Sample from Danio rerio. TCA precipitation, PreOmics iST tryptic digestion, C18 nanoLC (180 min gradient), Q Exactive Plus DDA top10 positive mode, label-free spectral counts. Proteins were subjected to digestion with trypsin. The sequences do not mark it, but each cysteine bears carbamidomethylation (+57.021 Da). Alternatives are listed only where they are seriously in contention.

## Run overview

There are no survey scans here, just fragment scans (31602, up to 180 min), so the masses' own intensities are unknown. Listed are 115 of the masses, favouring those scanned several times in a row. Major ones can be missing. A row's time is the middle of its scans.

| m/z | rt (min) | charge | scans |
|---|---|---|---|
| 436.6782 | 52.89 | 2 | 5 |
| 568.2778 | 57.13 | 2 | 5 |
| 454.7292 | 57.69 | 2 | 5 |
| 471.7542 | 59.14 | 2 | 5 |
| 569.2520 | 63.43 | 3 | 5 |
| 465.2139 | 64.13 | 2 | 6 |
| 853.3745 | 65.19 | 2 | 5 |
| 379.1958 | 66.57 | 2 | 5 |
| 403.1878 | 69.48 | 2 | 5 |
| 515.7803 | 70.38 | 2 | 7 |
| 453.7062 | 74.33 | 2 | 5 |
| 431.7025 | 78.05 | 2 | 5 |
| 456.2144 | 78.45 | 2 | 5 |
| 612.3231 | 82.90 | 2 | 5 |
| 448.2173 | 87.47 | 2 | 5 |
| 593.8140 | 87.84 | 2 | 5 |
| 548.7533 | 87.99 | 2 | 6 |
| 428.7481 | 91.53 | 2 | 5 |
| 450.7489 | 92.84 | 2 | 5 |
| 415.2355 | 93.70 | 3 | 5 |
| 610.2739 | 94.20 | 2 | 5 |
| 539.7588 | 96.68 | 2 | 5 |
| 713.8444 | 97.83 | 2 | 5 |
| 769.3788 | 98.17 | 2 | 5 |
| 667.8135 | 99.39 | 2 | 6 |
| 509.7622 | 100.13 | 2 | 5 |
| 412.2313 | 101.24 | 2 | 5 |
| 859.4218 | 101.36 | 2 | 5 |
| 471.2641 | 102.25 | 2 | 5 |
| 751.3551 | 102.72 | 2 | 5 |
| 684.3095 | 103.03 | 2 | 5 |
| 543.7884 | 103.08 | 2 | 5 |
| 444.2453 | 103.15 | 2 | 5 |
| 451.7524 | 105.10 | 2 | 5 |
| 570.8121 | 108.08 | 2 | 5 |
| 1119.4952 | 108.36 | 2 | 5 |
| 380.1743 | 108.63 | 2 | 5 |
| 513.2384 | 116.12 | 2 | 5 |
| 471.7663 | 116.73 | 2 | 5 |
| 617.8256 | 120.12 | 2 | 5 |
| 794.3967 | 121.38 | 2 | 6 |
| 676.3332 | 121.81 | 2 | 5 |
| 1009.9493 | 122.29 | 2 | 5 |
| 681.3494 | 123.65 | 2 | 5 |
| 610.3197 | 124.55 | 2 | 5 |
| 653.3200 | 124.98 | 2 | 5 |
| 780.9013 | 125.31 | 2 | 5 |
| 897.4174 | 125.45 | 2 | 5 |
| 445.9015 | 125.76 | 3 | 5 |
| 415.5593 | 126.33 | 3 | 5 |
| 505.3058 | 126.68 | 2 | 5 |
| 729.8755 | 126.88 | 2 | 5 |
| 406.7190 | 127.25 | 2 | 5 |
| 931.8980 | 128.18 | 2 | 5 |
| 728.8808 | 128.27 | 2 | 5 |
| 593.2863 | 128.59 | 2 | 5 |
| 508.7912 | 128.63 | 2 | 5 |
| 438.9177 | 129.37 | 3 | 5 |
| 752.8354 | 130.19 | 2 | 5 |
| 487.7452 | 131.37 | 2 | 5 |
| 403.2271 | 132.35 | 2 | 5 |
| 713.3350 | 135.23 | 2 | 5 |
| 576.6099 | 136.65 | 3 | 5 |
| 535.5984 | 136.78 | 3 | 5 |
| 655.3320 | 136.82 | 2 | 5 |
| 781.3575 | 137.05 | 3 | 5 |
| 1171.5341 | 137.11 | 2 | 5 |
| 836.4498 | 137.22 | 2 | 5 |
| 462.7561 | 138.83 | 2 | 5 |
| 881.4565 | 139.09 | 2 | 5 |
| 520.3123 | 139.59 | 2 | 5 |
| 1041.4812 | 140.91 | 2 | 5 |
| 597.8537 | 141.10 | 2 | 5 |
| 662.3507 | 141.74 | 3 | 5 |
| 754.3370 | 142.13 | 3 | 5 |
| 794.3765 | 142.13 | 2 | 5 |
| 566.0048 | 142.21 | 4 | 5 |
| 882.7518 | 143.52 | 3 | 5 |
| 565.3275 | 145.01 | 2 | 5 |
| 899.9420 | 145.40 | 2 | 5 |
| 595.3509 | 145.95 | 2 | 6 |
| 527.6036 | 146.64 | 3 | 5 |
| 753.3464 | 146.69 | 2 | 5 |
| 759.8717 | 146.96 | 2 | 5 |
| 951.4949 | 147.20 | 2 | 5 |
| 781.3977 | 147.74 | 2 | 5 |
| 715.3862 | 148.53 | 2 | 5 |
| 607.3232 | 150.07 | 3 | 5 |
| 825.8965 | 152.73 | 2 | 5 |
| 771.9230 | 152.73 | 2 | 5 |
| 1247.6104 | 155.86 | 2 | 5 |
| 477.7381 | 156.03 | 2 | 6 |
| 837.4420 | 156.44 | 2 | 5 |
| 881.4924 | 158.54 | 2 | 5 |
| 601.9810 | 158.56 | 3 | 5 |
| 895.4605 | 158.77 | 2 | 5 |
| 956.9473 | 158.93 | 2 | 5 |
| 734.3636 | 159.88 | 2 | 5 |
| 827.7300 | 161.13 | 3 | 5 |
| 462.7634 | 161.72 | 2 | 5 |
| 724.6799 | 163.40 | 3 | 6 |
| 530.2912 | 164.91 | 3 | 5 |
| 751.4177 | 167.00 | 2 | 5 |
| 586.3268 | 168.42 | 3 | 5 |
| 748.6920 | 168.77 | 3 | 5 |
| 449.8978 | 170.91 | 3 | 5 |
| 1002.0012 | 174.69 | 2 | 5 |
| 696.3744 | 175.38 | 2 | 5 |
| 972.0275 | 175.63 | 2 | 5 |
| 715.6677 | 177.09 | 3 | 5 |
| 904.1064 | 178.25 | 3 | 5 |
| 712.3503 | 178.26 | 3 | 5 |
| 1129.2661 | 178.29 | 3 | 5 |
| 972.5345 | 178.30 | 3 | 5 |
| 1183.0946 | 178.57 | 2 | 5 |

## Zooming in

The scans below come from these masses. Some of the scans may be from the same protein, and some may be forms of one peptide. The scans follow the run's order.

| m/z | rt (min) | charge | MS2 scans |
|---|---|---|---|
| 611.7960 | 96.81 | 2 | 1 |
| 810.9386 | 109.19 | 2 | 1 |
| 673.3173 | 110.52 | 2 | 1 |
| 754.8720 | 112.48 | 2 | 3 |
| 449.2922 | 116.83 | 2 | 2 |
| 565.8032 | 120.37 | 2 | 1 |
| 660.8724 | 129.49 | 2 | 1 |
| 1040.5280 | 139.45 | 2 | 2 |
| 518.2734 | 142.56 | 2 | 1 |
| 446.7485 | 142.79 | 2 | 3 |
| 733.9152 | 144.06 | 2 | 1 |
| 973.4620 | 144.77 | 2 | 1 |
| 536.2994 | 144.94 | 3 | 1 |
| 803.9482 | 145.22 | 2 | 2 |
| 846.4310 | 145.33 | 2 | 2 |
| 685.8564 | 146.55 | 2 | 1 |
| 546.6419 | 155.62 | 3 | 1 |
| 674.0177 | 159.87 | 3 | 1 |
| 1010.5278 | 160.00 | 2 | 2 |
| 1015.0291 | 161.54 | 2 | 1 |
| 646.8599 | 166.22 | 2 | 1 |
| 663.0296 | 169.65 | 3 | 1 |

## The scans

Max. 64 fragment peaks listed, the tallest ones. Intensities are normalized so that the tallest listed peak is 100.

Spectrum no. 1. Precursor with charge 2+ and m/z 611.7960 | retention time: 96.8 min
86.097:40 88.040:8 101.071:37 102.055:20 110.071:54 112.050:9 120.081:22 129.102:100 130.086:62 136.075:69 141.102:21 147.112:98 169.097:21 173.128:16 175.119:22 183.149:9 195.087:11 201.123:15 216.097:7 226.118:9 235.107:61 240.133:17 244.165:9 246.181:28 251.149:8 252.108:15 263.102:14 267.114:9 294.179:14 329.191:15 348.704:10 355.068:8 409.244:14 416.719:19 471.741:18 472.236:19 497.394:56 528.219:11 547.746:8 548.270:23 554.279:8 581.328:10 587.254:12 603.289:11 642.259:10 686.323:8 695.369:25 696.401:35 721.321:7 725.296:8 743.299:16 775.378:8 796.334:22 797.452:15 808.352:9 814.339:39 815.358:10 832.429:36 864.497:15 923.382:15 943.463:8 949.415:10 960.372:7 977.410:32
Peak annotations: 147.112 y1+; 246.181 y2+; 409.244 y3+; 581.328 y5+; 695.369 y6+; 832.429 y7+; 416.719 y7++; 554.279 y9++; 263.102 b2+; 528.219 b4+; 642.259 b5+; 814.339 b7+; 977.410 b8+; 129.102 y1-H2O+; 130.086 y1-NH3+; 943.463 y8-NH3+; 471.741 y8-H2O++; 472.236 y8-NH3++; 725.296 b6-H2O+; 796.334 b7-H2O+; 88.040 a1+; 235.107 a2+; 949.415 a8+; 216.097 int. NT; 252.108 int. HN; 101.071 imm Q; 110.071 imm H; 120.081 imm F; 136.075 imm Y
Rank 1: DFQHNTAYVK [99%]
Probably co-isolated: DGEDSGGYDGPR [z=2] - 175.119 y1+; 329.191 y3+; 721.321 y7+; 808.352 y8+; 923.382 y9+

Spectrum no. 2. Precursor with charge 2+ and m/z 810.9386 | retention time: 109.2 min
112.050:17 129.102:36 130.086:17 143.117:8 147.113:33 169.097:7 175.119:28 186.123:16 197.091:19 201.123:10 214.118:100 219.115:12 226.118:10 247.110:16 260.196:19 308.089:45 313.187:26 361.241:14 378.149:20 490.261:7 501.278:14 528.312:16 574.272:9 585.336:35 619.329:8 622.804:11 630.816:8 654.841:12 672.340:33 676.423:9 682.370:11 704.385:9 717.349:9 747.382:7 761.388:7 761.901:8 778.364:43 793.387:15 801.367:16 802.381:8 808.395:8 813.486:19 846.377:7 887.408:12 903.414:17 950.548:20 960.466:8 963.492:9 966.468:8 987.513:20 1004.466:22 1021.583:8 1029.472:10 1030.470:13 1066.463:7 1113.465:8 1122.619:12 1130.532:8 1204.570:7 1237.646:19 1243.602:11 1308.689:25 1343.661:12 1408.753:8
Peak annotations: 147.113 y1+; 260.196 y2+; 361.241 y3+; 676.423 y6+; 813.486 y7+; 950.548 y8+; 1021.583 y9+; 1122.619 y10+; 1237.646 y11+; 619.329 y11++; 1308.689 y12+; 654.841 y12++; 704.385 y13++; 214.118 b2+; 313.187 b3+; 808.395 b8+; 574.272 b11++; 630.816 b12++; 129.102 y1-H2O+; 130.086 y1-NH3+; 197.091 b2-NH3+; 1029.472 b10-NH3+; 1130.532 b11-NH3+; 1243.602 b12-NH3+; 1343.661 b13-H2O+; 672.340 b13-H2O++; 186.123 a2+
Rank 1: VNVADTAHHTTLTIK [99%]

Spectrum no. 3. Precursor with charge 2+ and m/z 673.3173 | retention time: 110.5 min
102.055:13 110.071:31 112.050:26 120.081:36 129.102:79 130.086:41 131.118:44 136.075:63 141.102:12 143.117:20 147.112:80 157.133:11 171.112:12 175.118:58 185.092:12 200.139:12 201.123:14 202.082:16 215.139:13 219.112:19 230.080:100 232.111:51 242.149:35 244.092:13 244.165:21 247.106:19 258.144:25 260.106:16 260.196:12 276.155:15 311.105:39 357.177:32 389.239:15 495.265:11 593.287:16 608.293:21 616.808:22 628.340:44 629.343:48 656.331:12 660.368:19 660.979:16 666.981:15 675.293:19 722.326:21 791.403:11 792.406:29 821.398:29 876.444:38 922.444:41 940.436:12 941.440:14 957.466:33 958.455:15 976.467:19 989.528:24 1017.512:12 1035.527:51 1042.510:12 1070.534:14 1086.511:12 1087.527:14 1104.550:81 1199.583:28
Peak annotations: 147.112 y1+; 593.287 y6+; 722.326 y7+; 821.398 y8+; 922.444 y9+; 1035.527 y10+; 311.105 b2+; 129.102 y1-H2O+; 130.086 y1-NH3+; 1017.512 y10-H2O+; 247.106 b2-CH4SO+; 102.055 imm E; 136.075 imm Y
Rank 1: YM[Oxidation]LTVENSSGTK [99%]

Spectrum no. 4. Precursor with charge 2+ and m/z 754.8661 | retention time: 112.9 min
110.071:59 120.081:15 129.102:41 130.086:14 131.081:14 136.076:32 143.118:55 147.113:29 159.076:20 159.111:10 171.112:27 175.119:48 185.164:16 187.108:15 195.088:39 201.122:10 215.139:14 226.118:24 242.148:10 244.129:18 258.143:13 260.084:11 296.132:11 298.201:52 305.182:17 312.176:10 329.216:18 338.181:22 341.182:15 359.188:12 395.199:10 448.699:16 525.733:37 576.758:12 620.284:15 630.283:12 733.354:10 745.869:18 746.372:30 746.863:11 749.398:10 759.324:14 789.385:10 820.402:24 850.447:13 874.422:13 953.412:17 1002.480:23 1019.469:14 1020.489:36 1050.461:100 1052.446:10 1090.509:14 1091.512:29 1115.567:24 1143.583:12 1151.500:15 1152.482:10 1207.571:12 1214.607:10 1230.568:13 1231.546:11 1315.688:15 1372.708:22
Peak annotations: 175.119 y1+; 338.181 y2+; 630.283 y4+; 759.324 y5+; 448.699 y6++; 953.412 y7+; 1050.461 y8+; 525.733 y8++; 1151.500 y9+; 187.108 b2+; 244.129 b3+; 749.398 b8+; 226.118 b3-H2O+; 159.111 a2+; 258.143 int. SGL; 110.071 imm H; 136.076 imm Y
Rank 1: VSGLTPGHEYEYR isolated at M+1 [99%]

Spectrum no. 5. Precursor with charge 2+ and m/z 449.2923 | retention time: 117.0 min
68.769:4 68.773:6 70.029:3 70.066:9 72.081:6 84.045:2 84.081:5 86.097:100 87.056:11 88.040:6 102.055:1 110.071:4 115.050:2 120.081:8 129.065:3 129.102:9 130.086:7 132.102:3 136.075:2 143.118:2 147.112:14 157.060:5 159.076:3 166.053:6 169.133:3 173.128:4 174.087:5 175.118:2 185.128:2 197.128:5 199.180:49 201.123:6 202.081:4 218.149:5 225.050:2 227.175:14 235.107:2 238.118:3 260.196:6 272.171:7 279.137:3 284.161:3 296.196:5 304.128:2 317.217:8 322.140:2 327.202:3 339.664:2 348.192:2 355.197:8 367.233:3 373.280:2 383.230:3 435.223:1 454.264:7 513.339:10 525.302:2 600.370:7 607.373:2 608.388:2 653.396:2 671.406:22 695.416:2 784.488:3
Peak annotations: 147.112 y1+; 218.149 y2+; 317.217 y3+; 513.339 y5+; 600.370 y6+; 671.406 y7+; 784.488 y8+; 227.175 b2+; 129.102 y1-H2O+; 130.086 y1-NH3+; 201.123 y2-NH3+; 653.396 y7-H2O+; 327.202 y7-H2O++; 367.233 b4-H2O+; 199.180 a2+; 159.076 int. AS; 169.133 int. PV-CO; 185.128 int. LA; 197.128 int. PV; 284.161 int. SPV; 296.196 int. PVV; 355.197 int. ASPV; 383.230 int. SPVV; 70.066 imm P; 72.081 imm V; 84.081 imm K-NH3; 86.097 imm L/I
Rank 1: LLASPVVAK [99%]

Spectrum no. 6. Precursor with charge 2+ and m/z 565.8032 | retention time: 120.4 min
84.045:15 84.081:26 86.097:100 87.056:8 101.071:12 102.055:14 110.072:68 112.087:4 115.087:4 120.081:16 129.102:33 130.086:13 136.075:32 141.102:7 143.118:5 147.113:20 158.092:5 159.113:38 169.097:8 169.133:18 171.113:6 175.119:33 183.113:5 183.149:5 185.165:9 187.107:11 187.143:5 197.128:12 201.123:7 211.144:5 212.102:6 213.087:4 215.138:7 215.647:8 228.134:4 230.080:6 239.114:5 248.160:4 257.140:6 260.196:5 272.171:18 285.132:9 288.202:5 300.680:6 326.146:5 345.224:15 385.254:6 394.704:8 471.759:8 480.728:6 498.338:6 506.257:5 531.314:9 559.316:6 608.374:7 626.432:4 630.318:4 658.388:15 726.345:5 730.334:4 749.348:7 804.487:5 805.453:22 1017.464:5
Peak annotations: 175.119 y1+; 288.202 y2+; 345.224 y3+; 559.316 y5+; 658.388 y6+; 805.453 y7+; 471.759 y8++; 326.146 b3+; 158.092 y1-NH3+; 86.097 imm L/I; 110.072 imm H; 112.087 imm R-NH3; 120.081 imm F
Rank 1: STHFVVDGLR [99%]

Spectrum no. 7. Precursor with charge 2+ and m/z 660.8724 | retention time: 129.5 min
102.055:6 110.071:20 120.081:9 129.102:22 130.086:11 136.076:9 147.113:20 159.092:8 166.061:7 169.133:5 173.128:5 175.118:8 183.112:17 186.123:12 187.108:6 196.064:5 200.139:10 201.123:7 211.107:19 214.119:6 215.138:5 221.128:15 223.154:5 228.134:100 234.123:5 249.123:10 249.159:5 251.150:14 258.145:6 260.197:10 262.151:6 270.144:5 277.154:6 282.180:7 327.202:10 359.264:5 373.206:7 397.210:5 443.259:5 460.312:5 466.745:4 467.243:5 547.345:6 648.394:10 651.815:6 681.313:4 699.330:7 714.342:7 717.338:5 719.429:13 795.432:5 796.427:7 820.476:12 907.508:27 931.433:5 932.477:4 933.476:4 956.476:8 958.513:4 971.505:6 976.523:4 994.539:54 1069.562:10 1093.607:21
Peak annotations: 147.113 y1+; 260.197 y2+; 359.264 y3+; 460.312 y4+; 547.345 y5+; 648.394 y6+; 719.429 y7+; 820.476 y8+; 907.508 y9+; 994.539 y10+; 1093.607 y11+; 228.134 b2+; 327.202 b3+; 129.102 y1-H2O+; 130.086 y1-NH3+; 976.523 y10-H2O+; 211.107 b2-NH3+; 397.210 b4-NH3+; 200.139 a2+; 173.128 int. TV-CO; 183.112 int. TV-H2O; 186.123 int. NV-CO; 187.108 int. VS; 201.123 int. TV; 214.119 int. NV
Rank 1: LNVSSTATSTVLK [99%]

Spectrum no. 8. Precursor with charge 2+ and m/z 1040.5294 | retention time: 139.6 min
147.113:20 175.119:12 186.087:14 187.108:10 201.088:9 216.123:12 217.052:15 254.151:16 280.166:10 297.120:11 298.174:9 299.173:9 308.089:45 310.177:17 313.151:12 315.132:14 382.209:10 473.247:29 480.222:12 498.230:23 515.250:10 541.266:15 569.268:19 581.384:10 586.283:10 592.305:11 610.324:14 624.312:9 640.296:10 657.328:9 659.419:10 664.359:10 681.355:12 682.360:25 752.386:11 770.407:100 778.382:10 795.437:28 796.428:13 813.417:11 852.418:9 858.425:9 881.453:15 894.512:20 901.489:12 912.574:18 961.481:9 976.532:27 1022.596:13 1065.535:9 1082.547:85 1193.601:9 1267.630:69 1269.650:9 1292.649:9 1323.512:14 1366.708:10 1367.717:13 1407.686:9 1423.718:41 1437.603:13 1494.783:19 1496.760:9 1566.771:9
Peak annotations: 147.113 y1+; 310.177 y2+; 473.247 y3+; 770.407 y6+; 1082.547 y9+; 1267.630 y11+; 1366.708 y12+; 1423.718 y13+; 1494.783 y14+; 515.250 b5+; 586.283 b6+; 657.328 b7+; 813.417 b9+; 1407.686 b15+; 752.386 y6-H2O+; 881.453 y7-NH3+; 1065.535 y9-NH3+; 1193.601 y10-NH3+; 254.151 b3-H2O+; 640.296 b7-NH3+; 852.418 b10-H2O+; 186.087 int. NA; 201.088 int. AE; 280.166 int. PTV-H2O; 297.120 int. AEN-H2O; 298.174 int. PTV; 299.173 int. AAGV; 313.151 int. QPS; 315.132 int. AEN; 382.209 int. VGQP; 610.324 int. PSQPTV; 1367.717 y12+ 13C
Rank 1: LSAENAAGVGQPSQPTVYYK [90%]

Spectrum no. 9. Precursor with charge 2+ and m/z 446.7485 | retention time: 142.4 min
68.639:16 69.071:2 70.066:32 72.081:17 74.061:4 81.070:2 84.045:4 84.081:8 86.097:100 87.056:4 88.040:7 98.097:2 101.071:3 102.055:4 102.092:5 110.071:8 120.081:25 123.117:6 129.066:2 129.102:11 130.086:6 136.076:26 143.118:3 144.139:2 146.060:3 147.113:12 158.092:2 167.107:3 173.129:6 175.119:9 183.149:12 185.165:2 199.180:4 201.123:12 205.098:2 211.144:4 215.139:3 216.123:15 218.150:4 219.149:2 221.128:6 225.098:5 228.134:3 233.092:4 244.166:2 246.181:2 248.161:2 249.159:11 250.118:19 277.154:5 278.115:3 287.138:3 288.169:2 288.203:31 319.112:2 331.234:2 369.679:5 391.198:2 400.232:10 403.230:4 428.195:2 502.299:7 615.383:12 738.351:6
Peak annotations: 175.119 y1+; 288.203 y2+; 403.230 y3+; 502.299 y4+; 615.383 y5+; 278.115 b2+; 391.198 b3+; 158.092 y1-NH3+; 87.056 a1+; 250.118 a2+; 249.159 int. YL-CO; 277.154 int. YL; 72.081 imm V; 86.097 imm L/I; 88.040 imm D; 136.076 imm Y
Rank 1: NYLVDLR [99%]

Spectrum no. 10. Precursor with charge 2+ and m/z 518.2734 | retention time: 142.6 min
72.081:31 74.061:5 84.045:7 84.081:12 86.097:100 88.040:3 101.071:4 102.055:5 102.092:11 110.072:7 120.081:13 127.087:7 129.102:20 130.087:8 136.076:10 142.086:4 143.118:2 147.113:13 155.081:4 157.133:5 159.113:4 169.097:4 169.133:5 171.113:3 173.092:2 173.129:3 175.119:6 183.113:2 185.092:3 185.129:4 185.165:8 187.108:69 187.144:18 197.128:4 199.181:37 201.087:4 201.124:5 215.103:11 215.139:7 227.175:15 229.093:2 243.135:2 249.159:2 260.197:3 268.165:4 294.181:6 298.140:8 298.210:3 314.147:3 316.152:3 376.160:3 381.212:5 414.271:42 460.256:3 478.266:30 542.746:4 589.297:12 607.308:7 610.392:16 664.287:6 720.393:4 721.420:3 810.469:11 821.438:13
Peak annotations: 147.113 y1+; 294.181 y2+; 381.212 y3+; 478.266 y4+; 607.308 y5+; 720.393 y6+; 821.438 y7+; 215.103 b2+; 316.152 b3+; 129.102 y1-H2O+; 130.087 y1-NH3+; 460.256 y4-H2O+; 589.297 y5-H2O+; 298.140 b3-H2O+; 88.040 a1+; 187.108 a2+; 173.129 int. VT-CO; 183.113 int. VT-H2O; 185.092 int. PS; 187.144 int. TI-CO; 197.128 int. TI-H2O; 201.124 int. VT; 215.139 int. TI; 243.135 int. IE; 72.081 imm V; 74.061 imm T; 84.045 imm E-H2O; 84.081 imm K-NH3; 86.097 imm L/I; 102.055 imm E; 120.081 imm F
Rank 1: DVTIEPSFK [99%]
Probably co-isolated: LLAEPVPGIK [z=2] - 227.175 b2+; 260.197 y2+; 298.210 b3+; 414.271 y4+; 610.392 y6+; 810.469 y8+

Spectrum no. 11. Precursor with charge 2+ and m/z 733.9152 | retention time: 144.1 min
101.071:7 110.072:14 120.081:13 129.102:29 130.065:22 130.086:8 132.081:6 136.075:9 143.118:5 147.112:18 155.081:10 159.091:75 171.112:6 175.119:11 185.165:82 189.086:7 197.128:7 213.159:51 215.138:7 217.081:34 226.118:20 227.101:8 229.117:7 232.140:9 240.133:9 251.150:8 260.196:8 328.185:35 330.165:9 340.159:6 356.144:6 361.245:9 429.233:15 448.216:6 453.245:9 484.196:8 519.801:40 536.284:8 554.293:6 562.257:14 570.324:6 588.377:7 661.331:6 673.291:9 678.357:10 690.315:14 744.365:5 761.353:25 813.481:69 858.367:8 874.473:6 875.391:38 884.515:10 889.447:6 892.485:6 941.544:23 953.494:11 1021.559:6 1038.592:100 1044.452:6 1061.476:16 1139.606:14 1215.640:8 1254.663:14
Peak annotations: 147.112 y1+; 260.196 y2+; 361.245 y3+; 588.377 y5+; 813.481 y7+; 884.515 y8+; 941.544 y9+; 1038.592 y10+; 519.801 y10++; 570.324 y11++; 1254.663 y12+; 213.159 b2+; 328.185 b3+; 429.233 b4+; 129.102 y1-H2O+; 130.086 y1-NH3+; 1021.559 y10-NH3+; 185.165 a2+; 155.081 int. PG; 189.086 int. DT-CO; 197.128 int. LT-H2O; 215.138 int. LT; 217.081 int. DT; 226.118 int. PQ; 229.117 int. LD; 330.165 int. LDT; 340.159 int. PQN; 453.245 int. PQNL; 554.293 int. PQNLT; 101.071 imm Q
Rank 1: VLDTPGAPQNLTIK [99%]
Probably co-isolated: VLEKPEEQWWNAQNSEGR [z=3] - 175.119 y1+; 232.140 y2+; 448.216 y4+; 562.257 y5+; 690.315 y6+; 761.353 y7+; 875.391 y8+; 953.494 b8+; 1061.476 y9+

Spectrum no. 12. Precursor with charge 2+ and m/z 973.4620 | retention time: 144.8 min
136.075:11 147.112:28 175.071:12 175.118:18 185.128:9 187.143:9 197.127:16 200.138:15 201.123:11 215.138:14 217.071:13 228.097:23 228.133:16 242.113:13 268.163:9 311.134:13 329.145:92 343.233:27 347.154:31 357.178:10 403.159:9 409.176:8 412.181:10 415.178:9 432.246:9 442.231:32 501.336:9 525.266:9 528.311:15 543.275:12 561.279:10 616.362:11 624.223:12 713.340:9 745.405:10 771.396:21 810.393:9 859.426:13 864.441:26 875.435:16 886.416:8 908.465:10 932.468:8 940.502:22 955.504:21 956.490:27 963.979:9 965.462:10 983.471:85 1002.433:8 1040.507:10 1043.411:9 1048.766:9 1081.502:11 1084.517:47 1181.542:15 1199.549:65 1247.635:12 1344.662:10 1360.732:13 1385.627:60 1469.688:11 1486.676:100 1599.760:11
Peak annotations: 147.112 y1+; 343.233 y3+; 528.311 y6+; 771.396 y8+; 886.416 y9+; 983.471 y10+; 1084.517 y11+; 1199.549 y12+; 1385.627 y13+; 1486.676 y14+; 1599.760 y15+; 175.071 b2+; 347.154 b4+; 965.462 y10-H2O+; 1181.542 y12-H2O+; 228.097 b3-H2O+; 329.145 b4-H2O+; 442.231 b5-H2O+; 543.275 b6-H2O+; 187.143 int. TI-CO; 197.127 int. PV; 215.138 int. TI; 268.163 int. APV; 403.159 int. TWD
Rank 1: SSATITWDTPDNEGGAPVK [99%]

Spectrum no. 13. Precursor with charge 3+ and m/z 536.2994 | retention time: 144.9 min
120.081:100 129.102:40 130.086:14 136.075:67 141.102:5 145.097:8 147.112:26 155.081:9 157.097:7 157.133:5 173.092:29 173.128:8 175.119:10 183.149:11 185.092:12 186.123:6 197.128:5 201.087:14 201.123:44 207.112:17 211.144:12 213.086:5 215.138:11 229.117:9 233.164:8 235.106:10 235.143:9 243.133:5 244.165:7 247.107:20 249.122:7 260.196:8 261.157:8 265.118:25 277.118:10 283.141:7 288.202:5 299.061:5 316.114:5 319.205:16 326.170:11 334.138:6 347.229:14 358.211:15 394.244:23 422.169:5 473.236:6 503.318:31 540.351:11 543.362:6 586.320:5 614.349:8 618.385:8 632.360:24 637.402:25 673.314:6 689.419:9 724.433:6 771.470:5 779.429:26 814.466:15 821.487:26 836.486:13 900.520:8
Peak annotations: 147.112 y1+; 244.165 y2+; 540.351 y5+; 637.402 y6+; 319.205 y6++; 724.433 y7+; 821.487 y8+; 201.087 b2+; 316.114 b3+; 673.314 b6+; 129.102 y1-H2O+; 130.086 y1-NH3+; 173.092 a2+; 326.170 int. DPL; 358.211 int. PLF; 394.244 int. PPAK; 473.236 int. DPLF; 120.081 imm F
Rank 1: AEDPLFLPSPPAKPK [99%]

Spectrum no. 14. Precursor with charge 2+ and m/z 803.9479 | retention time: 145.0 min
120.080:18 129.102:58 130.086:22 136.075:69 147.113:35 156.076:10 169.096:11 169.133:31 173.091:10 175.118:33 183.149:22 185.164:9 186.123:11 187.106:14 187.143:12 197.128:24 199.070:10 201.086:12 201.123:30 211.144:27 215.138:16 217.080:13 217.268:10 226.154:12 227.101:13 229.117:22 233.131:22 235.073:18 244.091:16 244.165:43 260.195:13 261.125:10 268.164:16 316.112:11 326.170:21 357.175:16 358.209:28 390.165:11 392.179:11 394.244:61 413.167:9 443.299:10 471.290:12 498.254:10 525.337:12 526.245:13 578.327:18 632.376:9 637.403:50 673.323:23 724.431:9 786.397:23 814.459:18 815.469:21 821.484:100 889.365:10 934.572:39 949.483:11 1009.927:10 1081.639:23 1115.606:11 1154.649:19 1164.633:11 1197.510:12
The same neutral mass as scan 13, in a different charge state and at about the same time. Shared peaks include scan 13's b2+, b3+, b6+, y1+, y2+, y6+, y7+ and y8+.
Peak annotations: 147.113 y1+; 244.165 y2+; 443.299 y4+; 637.403 y6+; 724.431 y7+; 821.484 y8+; 934.572 y9+; 1081.639 y10+; 201.086 b2+; 316.112 b3+; 413.167 b4+; 526.245 b5+; 673.323 b6+; 786.397 b7+; 129.102 y1-H2O+; 130.086 y1-NH3+; 226.154 y2-H2O+; 173.091 a2+; 498.254 a5+; 326.170 int. DPL; 358.209 int. PLF; 394.244 int. PPAK; 578.327 int. PSPPAK; 120.080 imm F
Rank 1: AEDPLFLPSPPAKPK [99%]

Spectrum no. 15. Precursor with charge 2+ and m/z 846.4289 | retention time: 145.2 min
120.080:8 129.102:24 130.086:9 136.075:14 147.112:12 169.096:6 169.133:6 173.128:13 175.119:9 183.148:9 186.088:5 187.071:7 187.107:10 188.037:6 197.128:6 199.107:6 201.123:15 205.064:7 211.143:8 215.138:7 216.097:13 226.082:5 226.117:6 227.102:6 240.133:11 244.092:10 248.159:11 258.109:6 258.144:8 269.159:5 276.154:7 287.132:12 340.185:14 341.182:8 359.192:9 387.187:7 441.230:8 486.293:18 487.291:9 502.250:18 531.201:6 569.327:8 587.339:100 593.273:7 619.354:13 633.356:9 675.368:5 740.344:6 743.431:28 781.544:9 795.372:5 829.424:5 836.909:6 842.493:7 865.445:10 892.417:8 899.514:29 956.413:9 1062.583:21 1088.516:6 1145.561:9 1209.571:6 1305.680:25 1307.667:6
Peak annotations: 147.112 y1+; 248.159 y2+; 587.339 y5+; 743.431 y7+; 842.493 y8+; 899.514 y9+; 1062.583 y10+; 1305.680 y12+; 201.123 b2+; 258.144 b3+; 387.187 b4+; 129.102 y1-H2O+; 130.086 y1-NH3+; 359.192 y3-H2O+; 569.327 y5-H2O+; 240.133 b3-H2O+; 173.128 a2+; 169.133 int. VP-CO; 183.148 int. PL-CO; 187.071 int. GE; 197.128 int. VP; 211.143 int. PL; 216.097 int. EN-CO; 226.082 int. EN-H2O; 244.092 int. EN; 340.185 int. PLE; 441.230 int. PLET; 136.075 imm Y
Rank 1: VTGENEYGVGVPLETK [99%]

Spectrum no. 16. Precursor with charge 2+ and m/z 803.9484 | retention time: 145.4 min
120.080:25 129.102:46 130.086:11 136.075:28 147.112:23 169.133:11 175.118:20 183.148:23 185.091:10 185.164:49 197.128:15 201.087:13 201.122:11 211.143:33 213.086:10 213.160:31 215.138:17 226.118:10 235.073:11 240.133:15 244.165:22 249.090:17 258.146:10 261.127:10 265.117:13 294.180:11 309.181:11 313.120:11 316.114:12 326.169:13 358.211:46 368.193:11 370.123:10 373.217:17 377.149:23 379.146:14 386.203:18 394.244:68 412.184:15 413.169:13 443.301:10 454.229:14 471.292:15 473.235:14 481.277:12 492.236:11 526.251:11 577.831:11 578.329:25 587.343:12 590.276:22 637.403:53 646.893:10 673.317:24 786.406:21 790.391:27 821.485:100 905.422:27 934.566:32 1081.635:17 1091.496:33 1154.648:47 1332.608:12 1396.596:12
The same precursor as scan 14 and at about the same time. The peaks in common include that scan's b7+, y1+, y2+, y4+, y6+, y8+, y9+ and y10+.
Peak annotations: 147.112 y1+; 244.165 y2+; 443.301 y4+; 637.403 y6+; 821.485 y8+; 934.566 y9+; 1081.635 y10+; 201.087 b2+; 316.114 b3+; 413.169 b4+; 526.251 b5+; 673.317 b6+; 786.406 b7+; 129.102 y1-H2O+; 130.086 y1-NH3+; 326.169 int. DPL; 358.211 int. PLF; 394.244 int. PPAK; 473.235 int. DPLF; 578.329 int. PSPPAK; 120.080 imm F
Rank 1: AEDPLFLPSPPAKPK [99%]
Probably co-isolated: IVASM[Oxidation]WDSLGEEQK [z=2] - 213.160 b2+; 590.276 y5+; 790.391 y7+; 905.422 y8+; 1091.496 y9+; 1396.596 y12+

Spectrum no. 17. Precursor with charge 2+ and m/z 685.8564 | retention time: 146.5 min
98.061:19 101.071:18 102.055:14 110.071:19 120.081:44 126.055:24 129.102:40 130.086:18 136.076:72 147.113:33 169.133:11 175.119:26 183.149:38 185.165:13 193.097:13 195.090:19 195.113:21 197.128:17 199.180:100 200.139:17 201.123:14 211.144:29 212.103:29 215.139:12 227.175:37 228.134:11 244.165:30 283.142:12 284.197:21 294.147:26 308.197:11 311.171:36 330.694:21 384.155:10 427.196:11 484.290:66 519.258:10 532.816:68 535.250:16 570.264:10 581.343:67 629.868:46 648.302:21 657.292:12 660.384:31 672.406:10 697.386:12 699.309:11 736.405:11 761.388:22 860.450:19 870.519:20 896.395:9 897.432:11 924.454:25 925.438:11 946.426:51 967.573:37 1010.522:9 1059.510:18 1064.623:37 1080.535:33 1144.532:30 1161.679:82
Peak annotations: 147.113 y1+; 244.165 y2+; 519.258 y4+; 648.302 y5+; 761.388 y6+; 924.454 y7+; 1144.532 y9+; 227.175 b2+; 284.197 b3+; 129.102 y1-H2O+; 130.086 y1-NH3+; 697.386 y6-CH4SO+; 860.450 y7-CH4SO+; 535.250 y8-H2O++; 1080.535 y9-CH4SO+; 199.180 a2+; 384.155 int. GYY; 101.071 imm Q; 102.055 imm E; 136.076 imm Y
Rank 1: ILGYYIEM[Oxidation]QPK [99%]
Probably co-isolated: IPPPPPLPPPPPR [z=2] - 175.119 y1+; 211.144 b2+; 308.197 b3+; 660.384 y6+; 870.519 y8+; 967.573 y9+; 1064.623 y10+; 1161.679 y11+

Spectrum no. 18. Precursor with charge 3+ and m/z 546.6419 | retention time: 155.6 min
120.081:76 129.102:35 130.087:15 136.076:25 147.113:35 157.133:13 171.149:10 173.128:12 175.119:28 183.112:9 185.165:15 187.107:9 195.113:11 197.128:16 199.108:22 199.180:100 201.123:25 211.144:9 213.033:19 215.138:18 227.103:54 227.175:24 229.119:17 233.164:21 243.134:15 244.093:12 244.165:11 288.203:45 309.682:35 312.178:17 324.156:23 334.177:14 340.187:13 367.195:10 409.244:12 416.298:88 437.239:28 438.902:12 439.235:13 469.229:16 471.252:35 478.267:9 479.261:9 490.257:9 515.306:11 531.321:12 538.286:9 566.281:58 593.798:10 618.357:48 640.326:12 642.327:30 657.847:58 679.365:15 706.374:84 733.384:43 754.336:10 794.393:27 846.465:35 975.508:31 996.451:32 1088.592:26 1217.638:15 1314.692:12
Peak annotations: 147.113 y1+; 416.298 y3+; 531.321 y4+; 618.357 y5+; 309.682 y5++; 733.384 y6+; 367.195 y6++; 846.465 y7+; 975.508 y8+; 1088.592 y9+; 1217.638 y10+; 1314.692 y11+; 657.847 y11++; 438.902 y11+++; 706.374 y12++; 471.252 y12+++; 227.175 b2+; 129.102 y1-H2O+; 130.087 y1-NH3+; 199.180 a2+; 195.113 int. PP; 199.108 int. PE-CO; 201.123 int. LD-CO; 211.144 int. LP; 215.138 int. EI-CO; 227.103 int. PE; 229.119 int. LD; 243.134 int. EI; 324.156 int. PPE; 340.187 int. PEI; 437.239 int. LPPE; 469.229 int. PEIE; 566.281 int. PPEIE; 679.365 int. PPEIEL; 439.235 y11+++ 13C
Rank 1: LLPPEIELDSDLRK [99%]

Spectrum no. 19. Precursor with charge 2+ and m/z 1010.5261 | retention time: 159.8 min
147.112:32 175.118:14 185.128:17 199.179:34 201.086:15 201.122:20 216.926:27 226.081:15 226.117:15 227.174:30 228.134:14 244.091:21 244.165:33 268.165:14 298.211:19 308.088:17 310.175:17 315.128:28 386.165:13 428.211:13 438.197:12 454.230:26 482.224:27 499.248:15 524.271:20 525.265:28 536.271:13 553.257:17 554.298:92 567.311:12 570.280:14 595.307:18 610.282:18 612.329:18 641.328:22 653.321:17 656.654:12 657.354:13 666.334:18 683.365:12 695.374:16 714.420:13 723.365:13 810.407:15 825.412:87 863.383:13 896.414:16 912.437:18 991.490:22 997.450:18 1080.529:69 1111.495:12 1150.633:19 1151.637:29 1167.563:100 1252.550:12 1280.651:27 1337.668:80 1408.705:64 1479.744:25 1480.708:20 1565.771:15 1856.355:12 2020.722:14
Peak annotations: 147.112 y1+; 310.175 y2+; 554.298 y4+; 641.328 y5+; 825.412 y7+; 912.437 y8+; 1080.529 y10+; 1167.563 y11+; 1280.651 y12+; 1337.668 y13+; 1408.705 y14+; 1479.744 y15+; 227.174 b2+; 298.211 b3+; 612.329 b6+; 683.365 b7+; 991.490 y9-H2O+; 524.271 b5-NH3+; 595.307 b6-NH3+; 723.365 b8-NH3+; 199.179 a2+; 185.128 int. LA; 201.086 int. AE; 201.122 int. LS; 226.081 int. EN-H2O; 244.091 int. EN; 315.128 int. AEN; 386.165 int. AENA; 428.211 int. LAEN; 553.257 int. PSPSSP
Rank 1: ILAENAAGLSAPSPSSPFYK [99%]

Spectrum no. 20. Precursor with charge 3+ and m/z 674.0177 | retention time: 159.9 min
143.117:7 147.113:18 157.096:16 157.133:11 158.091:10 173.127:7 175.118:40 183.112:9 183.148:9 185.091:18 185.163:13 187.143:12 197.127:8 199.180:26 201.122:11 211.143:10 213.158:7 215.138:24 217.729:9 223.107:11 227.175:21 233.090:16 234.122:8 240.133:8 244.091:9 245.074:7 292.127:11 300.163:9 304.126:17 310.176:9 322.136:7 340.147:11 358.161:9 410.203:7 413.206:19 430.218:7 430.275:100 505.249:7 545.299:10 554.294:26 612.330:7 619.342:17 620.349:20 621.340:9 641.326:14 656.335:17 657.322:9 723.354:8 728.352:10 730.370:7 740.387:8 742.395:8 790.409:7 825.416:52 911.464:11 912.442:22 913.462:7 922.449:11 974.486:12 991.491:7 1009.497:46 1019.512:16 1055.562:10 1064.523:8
The same neutral mass as scan 19, at another charge and at about the same time. Recurring here: that scan's b2+, b6+, y1+, y2+, y4+, y5+, y7+ and y8+.
Peak annotations: 147.113 y1+; 310.176 y2+; 554.294 y4+; 641.326 y5+; 728.352 y6+; 825.416 y7+; 413.206 y7++; 912.442 y8+; 1009.497 y9+; 505.249 y9++; 227.175 b2+; 612.330 b6+; 740.387 b8+; 991.491 y9-H2O+; 723.354 b8-NH3+; 199.180 a2+
Rank 1: ILAENAAGLSAPSPSSPFYK [99%]

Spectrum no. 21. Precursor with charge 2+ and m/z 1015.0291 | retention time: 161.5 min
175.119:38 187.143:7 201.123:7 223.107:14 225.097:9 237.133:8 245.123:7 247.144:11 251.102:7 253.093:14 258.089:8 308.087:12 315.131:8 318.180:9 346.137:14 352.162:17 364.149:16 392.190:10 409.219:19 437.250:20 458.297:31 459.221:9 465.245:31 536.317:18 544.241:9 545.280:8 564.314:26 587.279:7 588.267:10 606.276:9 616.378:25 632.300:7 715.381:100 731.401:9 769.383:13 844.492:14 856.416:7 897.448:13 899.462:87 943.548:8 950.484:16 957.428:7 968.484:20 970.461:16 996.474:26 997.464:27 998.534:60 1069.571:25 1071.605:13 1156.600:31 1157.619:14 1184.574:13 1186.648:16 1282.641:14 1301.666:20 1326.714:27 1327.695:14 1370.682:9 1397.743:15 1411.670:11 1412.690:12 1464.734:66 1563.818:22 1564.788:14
Peak annotations: 458.297 y4+; 715.381 y6+; 998.534 y9+; 1069.571 y10+; 1156.600 y11+; 1326.714 y13+; 1397.743 y14+; 247.144 b2+; 318.180 b3+; 632.300 b6+; 544.241 b5-NH3+; 856.416 b9-NH3+; 315.131 int. AEN
Rank 1: VFAENAAGLSAPSVPCPLTK [90%]

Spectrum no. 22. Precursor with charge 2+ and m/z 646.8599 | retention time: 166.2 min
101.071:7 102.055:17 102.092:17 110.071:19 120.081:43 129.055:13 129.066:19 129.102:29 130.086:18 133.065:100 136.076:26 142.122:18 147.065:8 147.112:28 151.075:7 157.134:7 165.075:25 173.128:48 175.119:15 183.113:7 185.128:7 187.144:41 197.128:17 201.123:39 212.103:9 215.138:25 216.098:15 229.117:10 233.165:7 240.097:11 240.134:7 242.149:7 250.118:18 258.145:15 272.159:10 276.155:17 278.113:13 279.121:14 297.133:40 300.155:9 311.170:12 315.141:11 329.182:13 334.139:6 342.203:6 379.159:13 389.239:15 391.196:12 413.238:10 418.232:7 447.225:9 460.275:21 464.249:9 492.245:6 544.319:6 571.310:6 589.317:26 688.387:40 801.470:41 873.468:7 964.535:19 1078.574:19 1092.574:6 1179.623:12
Peak annotations: 147.112 y1+; 276.155 y2+; 389.239 y3+; 460.275 y4+; 589.317 y5+; 688.387 y6+; 801.470 y7+; 964.535 y8+; 1078.574 y9+; 1179.623 y10+; 215.138 b2+; 329.182 b3+; 492.245 b4+; 129.102 y1-H2O+; 130.086 y1-NH3+; 258.145 y2-H2O+; 571.310 y5-H2O+; 197.128 b2-H2O+; 311.170 b3-H2O+; 187.144 a2+; 464.249 a4+; 300.155 int. VEA; 342.203 int. LVE; 379.159 int. TNY; 391.196 int. NYL; 413.238 int. LVEA; 102.055 imm E; 136.076 imm Y
Rank 1: ITNYLVEALEK [99%]

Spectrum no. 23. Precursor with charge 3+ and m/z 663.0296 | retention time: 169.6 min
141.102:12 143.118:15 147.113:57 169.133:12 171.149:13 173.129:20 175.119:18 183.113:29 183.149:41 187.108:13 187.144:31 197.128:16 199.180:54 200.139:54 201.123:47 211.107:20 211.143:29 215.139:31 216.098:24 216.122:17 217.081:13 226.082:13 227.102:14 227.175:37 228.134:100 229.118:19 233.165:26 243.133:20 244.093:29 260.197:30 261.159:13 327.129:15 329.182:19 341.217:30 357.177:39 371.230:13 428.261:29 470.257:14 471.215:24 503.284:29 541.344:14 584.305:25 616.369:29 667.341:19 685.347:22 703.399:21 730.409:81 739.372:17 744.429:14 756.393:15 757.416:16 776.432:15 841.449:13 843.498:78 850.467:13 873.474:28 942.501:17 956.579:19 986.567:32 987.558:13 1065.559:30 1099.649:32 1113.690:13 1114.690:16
Peak annotations: 147.113 y1+; 260.197 y2+; 503.284 y4+; 616.369 y5+; 730.409 y6+; 843.498 y7+; 956.579 y8+; 228.134 b2+; 341.217 b3+; 470.257 b4+; 584.305 b5+; 685.347 b6+; 756.393 b7+; 371.230 y3-H2O+; 211.107 b2-NH3+; 667.341 b6-H2O+; 739.372 b7-NH3+; 200.139 a2+; 357.177 int. NIE
Rank 1: INIENTASSTILNINEIK [99%]

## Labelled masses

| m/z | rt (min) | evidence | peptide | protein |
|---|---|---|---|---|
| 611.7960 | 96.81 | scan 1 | DFQHNTAYVK | ttn.2 |
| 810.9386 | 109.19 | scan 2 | VNVADTAHHTTLTIK | ttn.2 |
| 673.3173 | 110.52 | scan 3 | YM[Oxidation]LTVENSSGTK | ttn.2 |
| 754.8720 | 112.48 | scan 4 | VSGLTPGHEYEYR isolated at M+1 | ttn.2 |
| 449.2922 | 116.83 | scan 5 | LLASPVVAK | ttn.2 |
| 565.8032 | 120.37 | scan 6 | STHFVVDGLR | ttn.2 |
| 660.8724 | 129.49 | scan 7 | LNVSSTATSTVLK | ttn.2 |
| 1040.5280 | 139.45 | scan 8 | LSAENAAGVGQPSQPTVYYK | ttn.2 |
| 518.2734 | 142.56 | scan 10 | DVTIEPSFK | ttn.2 |
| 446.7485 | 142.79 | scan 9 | NYLVDLR | ttn.2 |
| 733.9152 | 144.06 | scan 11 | VLDTPGAPQNLTIK | ttn.2 |
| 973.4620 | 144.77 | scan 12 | SSATITWDTPDNEGGAPVK | ttn.2 |
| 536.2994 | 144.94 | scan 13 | AEDPLFLPSPPAKPK | ttn.2 |
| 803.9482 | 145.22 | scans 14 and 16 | AEDPLFLPSPPAKPK | ttn.2 |
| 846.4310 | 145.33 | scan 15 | VTGENEYGVGVPLETK | ttn.2 |
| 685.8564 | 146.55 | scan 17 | ILGYYIEM[Oxidation]QPK | ttn.2 |
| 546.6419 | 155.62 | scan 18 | LLPPEIELDSDLRK | ttn.2 |
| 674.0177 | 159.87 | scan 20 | ILAENAAGLSAPSPSSPFYK | ttn.2 |
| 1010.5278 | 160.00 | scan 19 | ILAENAAGLSAPSPSSPFYK | ttn.2 |
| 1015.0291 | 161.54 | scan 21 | VFAENAAGLSAPSVPCPLTK | ttn.2 |
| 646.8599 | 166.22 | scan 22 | ITNYLVEALEK | ttn.2 |
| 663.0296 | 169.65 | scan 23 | INIENTASSTILNINEIK | ttn.2 |

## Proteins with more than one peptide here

- Scans 1, 2, 3, 4, 5, 6, 7, 8, 9, 10, 11, 12, 13, 14, 15, 16, 17, 18, 19, 20, 21, 22 and 23: 20 peptides of Titin isoform X1 (ttn.2, A0AC58GHF7). These scans cover residues 19811-19828, 20415-20447, 20554-20567, 20628-20639, 20647-20660, 21914-21922, 21974-21988, 22591-22610, 22942-22952, 23005-23013, 23056-23068, 24755-24789, 24990-25015, 25049-25064, 25104-25114, 25127-25136 and 25178-25187 of its 31820 residues.